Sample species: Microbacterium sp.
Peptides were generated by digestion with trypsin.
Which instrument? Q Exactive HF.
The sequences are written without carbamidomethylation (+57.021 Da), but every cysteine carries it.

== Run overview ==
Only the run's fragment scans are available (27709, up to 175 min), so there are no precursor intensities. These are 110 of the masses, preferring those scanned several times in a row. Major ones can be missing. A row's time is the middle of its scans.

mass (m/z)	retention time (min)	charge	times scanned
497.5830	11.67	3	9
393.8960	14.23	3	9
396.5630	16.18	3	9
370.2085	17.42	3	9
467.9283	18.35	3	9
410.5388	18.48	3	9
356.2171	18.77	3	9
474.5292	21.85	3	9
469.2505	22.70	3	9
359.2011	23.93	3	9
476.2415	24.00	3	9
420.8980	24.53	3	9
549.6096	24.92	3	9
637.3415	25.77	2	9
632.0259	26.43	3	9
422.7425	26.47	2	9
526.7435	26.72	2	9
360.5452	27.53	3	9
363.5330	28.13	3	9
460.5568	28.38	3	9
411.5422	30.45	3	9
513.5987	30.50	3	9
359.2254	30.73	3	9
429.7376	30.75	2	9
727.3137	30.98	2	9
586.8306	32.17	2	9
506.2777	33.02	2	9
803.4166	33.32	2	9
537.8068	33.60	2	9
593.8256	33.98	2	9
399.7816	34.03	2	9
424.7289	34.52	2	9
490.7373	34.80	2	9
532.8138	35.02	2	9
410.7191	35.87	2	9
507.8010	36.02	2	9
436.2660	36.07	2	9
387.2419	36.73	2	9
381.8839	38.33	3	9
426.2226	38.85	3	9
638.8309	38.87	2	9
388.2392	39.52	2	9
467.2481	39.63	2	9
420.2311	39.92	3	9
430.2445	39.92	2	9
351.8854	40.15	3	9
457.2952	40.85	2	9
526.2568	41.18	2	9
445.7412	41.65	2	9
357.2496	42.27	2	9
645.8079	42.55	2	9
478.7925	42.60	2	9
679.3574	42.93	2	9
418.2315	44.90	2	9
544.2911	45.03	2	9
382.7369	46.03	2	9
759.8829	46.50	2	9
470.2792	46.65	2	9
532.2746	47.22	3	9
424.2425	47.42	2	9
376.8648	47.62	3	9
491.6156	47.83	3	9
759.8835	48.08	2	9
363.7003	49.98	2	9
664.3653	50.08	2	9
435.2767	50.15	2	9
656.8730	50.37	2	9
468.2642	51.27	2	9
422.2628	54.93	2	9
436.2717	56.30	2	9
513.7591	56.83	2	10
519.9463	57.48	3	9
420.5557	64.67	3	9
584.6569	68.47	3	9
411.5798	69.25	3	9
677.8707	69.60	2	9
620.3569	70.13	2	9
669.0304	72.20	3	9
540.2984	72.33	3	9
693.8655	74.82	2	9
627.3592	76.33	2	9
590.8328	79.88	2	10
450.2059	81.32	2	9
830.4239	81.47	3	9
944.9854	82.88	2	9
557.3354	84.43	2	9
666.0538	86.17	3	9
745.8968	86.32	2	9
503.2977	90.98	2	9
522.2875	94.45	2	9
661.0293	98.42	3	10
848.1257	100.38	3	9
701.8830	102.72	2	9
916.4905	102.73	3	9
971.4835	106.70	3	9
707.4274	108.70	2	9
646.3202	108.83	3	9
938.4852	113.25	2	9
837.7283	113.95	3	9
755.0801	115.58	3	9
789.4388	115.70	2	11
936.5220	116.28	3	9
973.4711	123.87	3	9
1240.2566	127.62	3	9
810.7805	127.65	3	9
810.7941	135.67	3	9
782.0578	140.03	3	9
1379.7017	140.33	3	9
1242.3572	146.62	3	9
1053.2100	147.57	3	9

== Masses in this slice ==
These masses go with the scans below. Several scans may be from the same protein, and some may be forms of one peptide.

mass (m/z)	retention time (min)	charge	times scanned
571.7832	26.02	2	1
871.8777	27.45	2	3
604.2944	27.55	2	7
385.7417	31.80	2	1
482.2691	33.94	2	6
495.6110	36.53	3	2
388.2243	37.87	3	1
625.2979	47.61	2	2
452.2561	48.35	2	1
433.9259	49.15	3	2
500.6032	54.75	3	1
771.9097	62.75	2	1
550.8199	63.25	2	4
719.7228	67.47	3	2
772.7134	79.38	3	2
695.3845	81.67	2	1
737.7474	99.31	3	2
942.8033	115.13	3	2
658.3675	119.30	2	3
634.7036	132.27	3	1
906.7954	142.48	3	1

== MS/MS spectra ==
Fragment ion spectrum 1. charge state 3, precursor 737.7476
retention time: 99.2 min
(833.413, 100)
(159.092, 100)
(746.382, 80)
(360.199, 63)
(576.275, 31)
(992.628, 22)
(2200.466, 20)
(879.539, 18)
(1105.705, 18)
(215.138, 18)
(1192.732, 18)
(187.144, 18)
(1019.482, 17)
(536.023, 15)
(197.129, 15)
Marked peaks: 833.413 [y8] | 159.092 [immonium W] | 746.382 [y7] | 360.199 [y3] | 576.275 [y5] | 992.628 [b9] | 879.539 [b8] | 1105.705 [b10] | 215.138 [b2] | 1192.732 [b11] | 187.144 [a2] | 1019.482 [y9] | 197.129 [b2-H2O]
Candidate: ITVAQRPLLLSWSGITDQGR (prob. 0.90)
Source protein: Serine/threonine protein phosphatase (MLI01_13900, A0A4Y4B3U9, Microbacterium maritypicum)

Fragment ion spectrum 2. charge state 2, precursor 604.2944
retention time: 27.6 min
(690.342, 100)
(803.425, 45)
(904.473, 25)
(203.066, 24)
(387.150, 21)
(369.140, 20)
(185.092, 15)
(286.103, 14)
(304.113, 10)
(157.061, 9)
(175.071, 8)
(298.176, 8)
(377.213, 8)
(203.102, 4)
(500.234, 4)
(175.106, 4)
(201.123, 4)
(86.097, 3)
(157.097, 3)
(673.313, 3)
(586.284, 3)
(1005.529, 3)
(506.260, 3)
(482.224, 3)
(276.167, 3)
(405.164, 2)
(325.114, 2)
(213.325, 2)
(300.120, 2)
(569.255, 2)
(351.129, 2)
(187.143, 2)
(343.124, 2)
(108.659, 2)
Marked peaks: 690.342 [y6] | 803.425 [y7] | 904.473 [y8] | 203.066 [b2] | 387.150 [b4-H2O] | 185.092 [int SP] | 286.103 [b3-H2O] | 304.113 [b3] | 175.071 [a2] | 298.176 [int LSP] | 377.213 [y3] | 203.102 [int TT] | 500.234 [b5-H2O] | 175.106 [int TT-CO] | 201.123 [int LS] | 86.097 [immonium L/I] | 157.097 [int SP-CO] | 673.313 [y6-NH3] | 586.284 [y5-NH3] | 1005.529 [y9] | 506.260 [y4] | 276.167 [y2] | 405.164 [b4]
Candidate: SDTTLSPETTR (prob. 0.99)
Source protein: Iron-sulfur cluster insertion protein ErpA (erpA, A0ACD4BA84, Microbacterium maritypicum)

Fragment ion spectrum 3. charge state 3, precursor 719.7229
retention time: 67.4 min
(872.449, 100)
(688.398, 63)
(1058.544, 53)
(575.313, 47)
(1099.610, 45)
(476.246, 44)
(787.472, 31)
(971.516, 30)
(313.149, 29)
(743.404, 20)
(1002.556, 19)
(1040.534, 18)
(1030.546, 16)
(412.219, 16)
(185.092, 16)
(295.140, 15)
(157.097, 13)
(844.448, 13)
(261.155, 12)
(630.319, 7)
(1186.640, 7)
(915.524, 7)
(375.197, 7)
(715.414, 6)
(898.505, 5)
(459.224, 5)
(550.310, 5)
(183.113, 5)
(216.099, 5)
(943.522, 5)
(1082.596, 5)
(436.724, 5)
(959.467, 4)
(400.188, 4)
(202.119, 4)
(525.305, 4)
Marked peaks: 872.449 [b8] | 688.398 [y7] | 1058.544 [b10] | 575.313 [y6] | 1099.610 [y11] | 476.246 [y5] | 787.472 [y8] | 971.516 [b9] | 313.149 [int PSQ] | 743.404 [b7] | 1002.556 [y10] | 1040.534 [b10-H2O] | 1030.546 [a10] | 412.219 [int PSQV] | 185.092 [int SP] | 295.140 [int PSQ-H2O] | 157.097 [int SP-CO] | 844.448 [a8] | 261.155 [y3] | 630.319 [b6] | 1186.640 [y12] | 915.524 [y9] | 375.197 [y4] | 898.505 [y9-NH3] | 459.224 [y5-NH3] | 550.310 [y11^2] | 216.099 [int SQ] | 943.522 [a9] | 436.724 [b8^2] | 525.305 [int PSQVI]
Candidate: TLRDSGLEVSPSQVIVTNGGK (prob. 0.99)
Source protein: Aminotransferase (F6W70_03125, A0AAD3ZZ84, Microbacterium maritypicum)

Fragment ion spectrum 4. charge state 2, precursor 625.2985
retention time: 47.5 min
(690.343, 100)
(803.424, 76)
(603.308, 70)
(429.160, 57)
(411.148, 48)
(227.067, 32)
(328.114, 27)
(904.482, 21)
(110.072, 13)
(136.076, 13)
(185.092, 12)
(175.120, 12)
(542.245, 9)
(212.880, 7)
Relative to scan 2, the neutral mass is about 42.01 Da heavier. Shared peaks include scan 2's y6, y7 and y8.
Marked peaks: 690.343 [y6] | 803.424 [y7] | 603.308 [y5] | 429.160 [b4-H2O] | 227.067 [b2-H2O] | 328.114 [b3-H2O] | 904.482 [y8] | 185.092 [int SP] | 175.120 [y1] | 542.245 [b5-H2O]
Candidate: [+42.0106]-SDTTLSPETTR (prob. 0.99)
Source protein: Iron-sulfur cluster insertion protein ErpA (erpA, A0ACD4BA84, Microbacterium maritypicum)

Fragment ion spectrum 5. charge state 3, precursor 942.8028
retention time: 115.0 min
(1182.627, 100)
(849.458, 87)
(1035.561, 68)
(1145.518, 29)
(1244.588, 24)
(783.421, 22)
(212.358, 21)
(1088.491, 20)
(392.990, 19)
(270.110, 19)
Marked peaks: 1182.627 [y11] | 849.458 [y8] | 1035.561 [y10] | 1145.518 [b10] | 1244.588 [b11] | 1088.491 [b9]
Candidate: LIDTHYSEEGVGETLFSVGNGYLGLR (prob. 0.60); another sequence or form (prob. 0.40)
Source protein: Kojibiose phosphorylase (MLI01_04840, A0A4Y4B456, Microbacterium maritypicum), if the peptide is right

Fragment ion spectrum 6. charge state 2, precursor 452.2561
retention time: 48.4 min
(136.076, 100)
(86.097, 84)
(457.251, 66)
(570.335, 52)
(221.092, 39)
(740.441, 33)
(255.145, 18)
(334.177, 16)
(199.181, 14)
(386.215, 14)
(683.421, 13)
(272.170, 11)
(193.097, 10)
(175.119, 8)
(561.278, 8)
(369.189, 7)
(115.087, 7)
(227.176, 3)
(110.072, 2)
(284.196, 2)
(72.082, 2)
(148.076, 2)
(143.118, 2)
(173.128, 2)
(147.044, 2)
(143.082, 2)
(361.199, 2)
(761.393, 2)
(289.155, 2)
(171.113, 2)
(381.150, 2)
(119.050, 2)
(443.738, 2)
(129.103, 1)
Marked peaks: 136.076 [immonium Y] | 86.097 [immonium L/I] | 457.251 [y4] | 570.335 [y5] | 221.092 [b2] | 740.441 [y7] | 255.145 [y2-NH3] | 334.177 [b3] | 199.181 [int LL-CO] | 386.215 [y3] | 683.421 [y6] | 272.170 [y2] | 193.097 [a2] | 175.119 [y1] | 369.189 [y3-NH3] | 227.176 [int LL] | 284.196 [int GLL] | 143.118 [int GL-CO] | 171.113 [int GL] | 443.738 [prec-NH3^2]
Candidate: YGLLANPR (prob. 0.99)
Source protein: Argininosuccinate synthase (argG, A0ACD4B6H0, Microbacterium maritypicum)

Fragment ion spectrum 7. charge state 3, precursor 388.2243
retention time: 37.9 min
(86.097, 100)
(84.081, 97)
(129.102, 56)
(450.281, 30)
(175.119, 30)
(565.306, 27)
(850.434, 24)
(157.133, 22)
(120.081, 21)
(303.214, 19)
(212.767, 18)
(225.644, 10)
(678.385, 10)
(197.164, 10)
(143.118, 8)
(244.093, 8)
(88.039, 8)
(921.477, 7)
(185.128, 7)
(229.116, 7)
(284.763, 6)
Marked peaks: 86.097 [immonium L/I] | 84.081 [immonium K-NH3] | 450.281 [y3] | 175.119 [y1] | 565.306 [y4] | 850.434 [y7] | 157.133 [int LA-CO] | 120.081 [immonium F] | 303.214 [y2] | 225.644 [y3^2] | 678.385 [y5] | 244.093 [int AGD] | 88.039 [immonium D] | 921.477 [y8] | 185.128 [int LA] | 229.116 [int DL]
Candidate: KLAGDLDFKR (prob. 0.99)
Source protein: Threonine synthase (thrC, A0A4Y4B651, Microbacterium maritypicum)

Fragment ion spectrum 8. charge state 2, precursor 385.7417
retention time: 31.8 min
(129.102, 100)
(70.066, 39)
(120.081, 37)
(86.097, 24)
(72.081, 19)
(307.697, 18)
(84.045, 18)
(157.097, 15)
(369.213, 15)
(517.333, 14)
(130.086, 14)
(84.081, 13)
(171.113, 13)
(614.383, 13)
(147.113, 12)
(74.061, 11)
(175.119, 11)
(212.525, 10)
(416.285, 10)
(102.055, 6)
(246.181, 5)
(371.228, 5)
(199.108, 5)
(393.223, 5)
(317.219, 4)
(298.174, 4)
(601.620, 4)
Marked peaks: 129.102 [a2] | 70.066 [immonium P] | 72.081 [immonium V] | 307.697 [y6^2] | 157.097 [b2] | 369.213 [int PTVA] | 517.333 [y5] | 130.086 [y1-NH3] | 84.081 [immonium K-NH3] | 171.113 [int VA] | 614.383 [y6] | 147.113 [y1] | 74.061 [immonium T] | 416.285 [y4] | 246.181 [y2] | 371.228 [int TVAV] | 199.108 [int PT] | 317.219 [y3] | 298.174 [int VPT]
Candidate: GVPTVAVK (prob. 0.99)
Source protein: [acyl-carrier-protein] S-malonyltransferase (MLI01_20040, A0A4Y4B8K9, Microbacterium maritypicum)

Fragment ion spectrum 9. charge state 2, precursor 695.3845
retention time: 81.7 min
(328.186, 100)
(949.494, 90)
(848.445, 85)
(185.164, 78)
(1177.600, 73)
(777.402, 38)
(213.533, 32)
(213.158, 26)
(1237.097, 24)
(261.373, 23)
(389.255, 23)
Marked peaks: 328.186 [b3] | 949.494 [y9] | 848.445 [y8] | 185.164 [a2] | 1177.600 [y11] | 777.402 [y7] | 213.158 [b2] | 389.255 [y3]
Candidate: VLDLTASSVDLTR (prob. 0.99)
Source protein: Succinyl-diaminopimelate desuccinylase (dapE, A0AAJ5V8N6, Microbacterium maritypicum)

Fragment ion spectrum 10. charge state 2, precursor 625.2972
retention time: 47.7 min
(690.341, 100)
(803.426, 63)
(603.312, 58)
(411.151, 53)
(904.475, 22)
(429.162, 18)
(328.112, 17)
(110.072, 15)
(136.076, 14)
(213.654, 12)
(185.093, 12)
Same precursor as scan 4 and at about the same time. Shared peaks include scan 4's y5, y6, y7 and y8.
Marked peaks: 690.341 [y6] | 803.426 [y7] | 603.312 [y5] | 904.475 [y8] | 429.162 [b4-H2O] | 328.112 [b3-H2O] | 185.093 [int SP]
Candidate: [+42.0106]-SDTTLSPETTR (prob. 0.90)
Source protein: Iron-sulfur cluster insertion protein ErpA (erpA, A0ACD4BA84, Microbacterium maritypicum)

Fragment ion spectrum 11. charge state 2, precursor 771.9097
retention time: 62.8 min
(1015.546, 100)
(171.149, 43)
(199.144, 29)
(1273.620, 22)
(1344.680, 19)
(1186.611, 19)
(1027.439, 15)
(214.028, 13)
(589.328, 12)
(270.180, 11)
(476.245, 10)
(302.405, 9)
Marked peaks: 1015.546 [y9] | 171.149 [a2] | 199.144 [b2] | 1273.620 [y12] | 1344.680 [y13] | 1186.611 [y11] | 589.328 [y5] | 270.180 [b3] | 476.245 [y4]
Candidate: VVASGNPSELITAER (prob. 0.90)
Source protein: ABC transporter (MLI01_24840, A0A4Y4B9W0, Microbacterium maritypicum)

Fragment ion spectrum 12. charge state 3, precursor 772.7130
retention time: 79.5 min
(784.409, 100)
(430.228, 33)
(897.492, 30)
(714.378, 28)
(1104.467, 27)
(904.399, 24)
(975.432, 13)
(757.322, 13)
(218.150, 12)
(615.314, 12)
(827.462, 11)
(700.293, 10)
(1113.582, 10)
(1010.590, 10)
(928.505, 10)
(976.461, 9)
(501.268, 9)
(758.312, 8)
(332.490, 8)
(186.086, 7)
Marked peaks: 430.228 [y4] | 714.378 [y7] | 1104.467 [b10] | 904.399 [b8] | 975.432 [b9] | 757.322 [b7] | 218.150 [y2] | 615.314 [y6] | 827.462 [y8] | 700.293 [b6] | 1113.582 [y11] | 928.505 [y9] | 501.268 [y5] | 186.086 [int GQ]
Candidate: HAEQAYGFAEVGQTIVNAPDAK (prob. 0.99)
Source protein: Kojibiose phosphorylase (MLI01_04840, A0A4Y4B456, Microbacterium maritypicum)

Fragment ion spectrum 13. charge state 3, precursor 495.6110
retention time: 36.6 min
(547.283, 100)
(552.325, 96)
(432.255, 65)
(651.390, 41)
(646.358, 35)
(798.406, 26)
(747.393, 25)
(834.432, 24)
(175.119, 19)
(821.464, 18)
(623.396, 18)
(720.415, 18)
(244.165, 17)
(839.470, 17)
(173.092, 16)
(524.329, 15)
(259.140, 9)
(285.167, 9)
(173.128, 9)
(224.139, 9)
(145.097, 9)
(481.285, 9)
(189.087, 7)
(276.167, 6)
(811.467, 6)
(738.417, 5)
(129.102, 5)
Marked peaks: 547.283 [y5] | 552.325 [b6] | 432.255 [y4] | 651.390 [b7] | 646.358 [y6] | 747.393 [y7] | 834.432 [y8] | 175.119 [y1] | 821.464 [b9-H2O] | 623.396 [a7] | 720.415 [b8-H2O] | 839.470 [b9] | 524.329 [a6] | 259.140 [y2-NH3] | 285.167 [b3] | 481.285 [b5] | 189.087 [int ST] | 276.167 [y2] | 738.417 [b8]
Candidate: AGRPVAVSTVDGVTR (prob. 0.99)
Source protein: FAD-dependent oxidoreductase (MLI01_15730, A0A4Y4B4L3, Microbacterium maritypicum)

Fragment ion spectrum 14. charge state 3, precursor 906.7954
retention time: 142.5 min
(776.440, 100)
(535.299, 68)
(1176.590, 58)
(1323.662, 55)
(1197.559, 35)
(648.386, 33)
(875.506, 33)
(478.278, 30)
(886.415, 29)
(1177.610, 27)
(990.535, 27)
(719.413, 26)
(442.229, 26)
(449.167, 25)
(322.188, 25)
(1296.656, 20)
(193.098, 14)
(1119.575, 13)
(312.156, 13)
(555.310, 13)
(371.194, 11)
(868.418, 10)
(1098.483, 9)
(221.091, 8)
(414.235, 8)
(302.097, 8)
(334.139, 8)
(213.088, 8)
Marked peaks: 776.440 [y8] | 535.299 [y5] | 1176.590 [y12] | 1323.662 [y13] | 1197.559 [b12] | 648.386 [y6] | 875.506 [y9] | 478.278 [y4] | 886.415 [b9] | 990.535 [y10] | 719.413 [y7] | 442.229 [b5] | 449.167 [int FGED] | 322.188 [y2] | 1296.656 [b13] | 1119.575 [y11] | 312.156 [int PDV] | 555.310 [b6] | 371.194 [b4] | 868.418 [b9-H2O] | 1098.483 [b11] | 414.235 [a5] | 302.097 [int GED] | 334.139 [int FGE] | 213.088 [int DP]
Candidate: ALADAIESDPDVVVFGEDVGALGGVFR (prob. 0.99)
Source protein: Alpha-ketoacid dehydrogenase subunit beta (F6W70_14765, A0A4Y4B7J1, Microbacterium maritypicum)

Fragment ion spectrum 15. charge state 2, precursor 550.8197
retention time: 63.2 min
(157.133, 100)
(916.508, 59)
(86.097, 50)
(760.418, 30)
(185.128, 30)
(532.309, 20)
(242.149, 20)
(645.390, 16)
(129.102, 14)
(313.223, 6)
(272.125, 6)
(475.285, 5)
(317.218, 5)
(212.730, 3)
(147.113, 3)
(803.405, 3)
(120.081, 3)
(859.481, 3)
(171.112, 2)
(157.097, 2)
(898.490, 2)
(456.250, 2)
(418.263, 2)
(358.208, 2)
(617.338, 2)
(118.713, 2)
Marked peaks: 157.133 [a2] | 916.508 [y10] | 86.097 [immonium L/I] | 760.418 [y8] | 185.128 [b2] | 532.309 [y6] | 242.149 [b3] | 645.390 [y7] | 129.102 [y1-H2O] | 272.125 [int GVD] | 475.285 [y5] | 317.218 [y3] | 147.113 [y1] | 859.481 [y9] | 171.112 [int IG] | 157.097 [int GV] | 898.490 [y10-H2O] | 456.250 [b5] | 418.263 [y4]
Candidate: AIGVDIGGTGIK (prob. 0.99)
Source protein: ROK family protein (F6W70_09005, A0AAD3X4Z5, Microbacterium maritypicum)

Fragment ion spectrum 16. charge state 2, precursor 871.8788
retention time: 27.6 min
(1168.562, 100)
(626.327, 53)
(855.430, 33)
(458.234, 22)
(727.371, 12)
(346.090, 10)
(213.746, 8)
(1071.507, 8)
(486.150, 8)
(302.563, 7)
Marked peaks: 1168.562 [y12] | 626.327 [y6] | 855.430 [y9] | 458.234 [y4] | 727.371 [y7] | 346.090 [int DDD] | 1071.507 [y11] | 486.150 [b5-H2O]
Candidate: ASDDDAPSEGATPAPEGR (prob. 0.90)
Source protein: Lipoprotein signal peptidase (lspA, A0AAJ5VDM5, Microbacterium maritypicum)

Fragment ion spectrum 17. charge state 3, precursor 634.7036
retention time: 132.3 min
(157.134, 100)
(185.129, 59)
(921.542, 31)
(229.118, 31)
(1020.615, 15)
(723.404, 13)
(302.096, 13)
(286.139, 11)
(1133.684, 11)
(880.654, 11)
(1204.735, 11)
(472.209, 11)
Marked peaks: 157.134 [a2] | 185.129 [b2] | 921.542 [y8] | 229.118 [int LD] | 1020.615 [y9] | 723.404 [y6] | 286.139 [int ADV] | 1133.684 [y10] | 1204.735 [y11]
Candidate: ALLDADVALVVVKEFTAK (prob. 0.90)
Source protein: Signal recognition particle protein (ffh, A0ACD4B1I5, Microbacterium maritypicum)

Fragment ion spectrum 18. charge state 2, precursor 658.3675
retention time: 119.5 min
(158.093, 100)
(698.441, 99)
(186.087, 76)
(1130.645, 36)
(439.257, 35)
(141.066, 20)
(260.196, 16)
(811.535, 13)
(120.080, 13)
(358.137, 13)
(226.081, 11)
Marked peaks: 158.093 [a2] | 698.441 [y6] | 186.087 [b2] | 1130.645 [y10] | 439.257 [int PLLD] | 260.196 [y2] | 811.535 [y7] | 120.080 [immonium F] | 358.137 [b4] | 226.081 [b3-NH3]
Candidate: NAGDFLPLLDLK (prob. 0.90)
Source protein: ROK family protein (F6W70_09005, A0AAD3X4Z5, Microbacterium maritypicum)

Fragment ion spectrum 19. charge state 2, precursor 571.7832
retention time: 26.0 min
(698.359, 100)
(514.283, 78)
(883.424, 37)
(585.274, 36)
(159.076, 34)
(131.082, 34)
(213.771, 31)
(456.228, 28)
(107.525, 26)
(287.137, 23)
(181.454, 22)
Marked peaks: 698.359 [y6] | 585.274 [y5] | 159.076 [b2] | 131.082 [a2] | 456.228 [y4] | 287.137 [int TGQ]
Candidate: SATGQLESHGR (prob. 0.99)
Source protein: Large ribosomal subunit protein uL29 (rpmC, A0A4Y4B184, Microbacterium maritypicum)

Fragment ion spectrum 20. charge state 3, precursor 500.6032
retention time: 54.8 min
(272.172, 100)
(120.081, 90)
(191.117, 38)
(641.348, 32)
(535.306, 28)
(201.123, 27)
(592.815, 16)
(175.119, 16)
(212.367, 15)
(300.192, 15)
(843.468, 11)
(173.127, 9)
Marked peaks: 120.081 [immonium F] | 191.117 [a2] | 641.348 [y12^2] | 535.306 [y10^2] | 592.815 [y11^2] | 175.119 [y1]
Candidate: FAPDGTRLEGPALR (prob. 0.90)
Source protein: FAD-dependent oxidoreductase (MLI01_15730, A0A4Y4B4L3, Microbacterium maritypicum)

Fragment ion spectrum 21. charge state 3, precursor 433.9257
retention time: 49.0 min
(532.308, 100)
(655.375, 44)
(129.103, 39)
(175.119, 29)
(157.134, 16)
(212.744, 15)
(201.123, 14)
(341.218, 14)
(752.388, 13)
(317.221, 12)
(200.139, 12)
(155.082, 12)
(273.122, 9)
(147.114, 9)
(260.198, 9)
Compared with scan 15, this peptide measures about 199.13 Da heavier. The peaks in common include that scan's y1, y3 and y6. Shifted by that mass: scan 15's b5 to 655.375 (b7 here).
Marked peaks: 532.308 [y6] | 655.375 [b7] | 129.103 [y1-H2O] | 201.123 [y4-NH3^2] | 341.218 [int AIGV] | 317.221 [y3] | 200.139 [b2] | 273.122 [int GGTG] | 147.114 [y1] | 260.198 [y2]
Candidate: AKAIGVDIGGTGIK (prob. 0.90)
Source protein: ROK family protein (F6W70_09005, A0AAD3X4Z5, Microbacterium maritypicum)

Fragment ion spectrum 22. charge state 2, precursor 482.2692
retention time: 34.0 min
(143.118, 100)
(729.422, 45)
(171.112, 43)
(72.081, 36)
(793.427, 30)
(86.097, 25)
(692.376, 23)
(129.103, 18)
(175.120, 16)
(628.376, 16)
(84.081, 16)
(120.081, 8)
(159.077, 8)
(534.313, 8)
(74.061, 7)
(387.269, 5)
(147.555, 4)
Marked peaks: 143.118 [a2] | 729.422 [y7-CH4SO] | 171.112 [b2] | 72.081 [immonium V] | 793.427 [y7] | 86.097 [immonium L/I] | 692.376 [y6] | 175.120 [y1] | 628.376 [y6-CH4SO] | 159.077 [int TG] | 534.313 [y4] | 74.061 [immonium T] | 387.269 [y3]
Candidate: AVTGTM[+15.9949]LVR (prob. 0.99)
Source protein: Argininosuccinate synthase (argG, A0ACD4B6H0, Microbacterium maritypicum)

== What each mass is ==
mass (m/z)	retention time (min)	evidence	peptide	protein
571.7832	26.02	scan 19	SATGQLESHGR	rpmC
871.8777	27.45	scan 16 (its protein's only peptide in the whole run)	ASDDDAPSEGATPAPEGR	lspA (rests on one peptide)
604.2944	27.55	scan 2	SDTTLSPETTR	erpA
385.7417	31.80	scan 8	GVPTVAVK	[acyl-carrier-protein] S-malonyltransferase (A0A4Y4B8K9)
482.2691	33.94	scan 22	AVTGTM[+15.9949]LVR	argG
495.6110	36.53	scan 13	AGRPVAVSTVDGVTR	FAD-dependent oxidoreductase (A0A4Y4B4L3)
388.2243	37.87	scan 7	KLAGDLDFKR	thrC
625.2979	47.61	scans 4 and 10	[+42.0106]-SDTTLSPETTR	erpA
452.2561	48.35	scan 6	YGLLANPR	argG
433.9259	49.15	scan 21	AKAIGVDIGGTGIK	ROK family protein (A0AAD3X4Z5)
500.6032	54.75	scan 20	FAPDGTRLEGPALR	FAD-dependent oxidoreductase (A0A4Y4B4L3)
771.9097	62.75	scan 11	VVASGNPSELITAER	ABC transporter (A0A4Y4B9W0)
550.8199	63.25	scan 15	AIGVDIGGTGIK	ROK family protein (A0AAD3X4Z5)
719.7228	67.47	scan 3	TLRDSGLEVSPSQVIVTNGGK	Aminotransferase (A0AAD3ZZ84)
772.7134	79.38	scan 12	HAEQAYGFAEVGQTIVNAPDAK	Kojibiose phosphorylase (A0A4Y4B456)
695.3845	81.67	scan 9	VLDLTASSVDLTR	dapE
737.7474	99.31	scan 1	ITVAQRPLLLSWSGITDQGR	Serine/threonine protein phosphatase (A0A4Y4B3U9)
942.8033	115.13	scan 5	LIDTHYSEEGVGETLFSVGNGYLGLR (uncertain)	Kojibiose phosphorylase (A0A4Y4B456), if the peptide is right
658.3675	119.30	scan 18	NAGDFLPLLDLK	ROK family protein (A0AAD3X4Z5)
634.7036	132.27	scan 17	ALLDADVALVVVKEFTAK	ffh
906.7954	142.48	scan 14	ALADAIESDPDVVVFGEDVGALGGVFR	Alpha-ketoacid dehydrogenase subunit beta (A0A4Y4B7J1)

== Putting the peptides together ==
- Scans 6 and 22: 2 peptides of Argininosuccinate synthase (argG, A0ACD4B6H0, Microbacterium maritypicum). These scans cover residues 108-116 and 143-150 of its 481 residues.
- Scans 13 and 20: 2 peptides of FAD-dependent oxidoreductase (MLI01_15730, A0A4Y4B4L3, Microbacterium maritypicum). These scans cover residues 443-457 and 488-501 of its 512 residues.
- Scans 15, 18 and 21: 3 peptides of ROK family protein (F6W70_09005, A0AAD3X4Z5, Microbacterium maritypicum). These scans cover residues 2-15 and 214-225 of its 248 residues.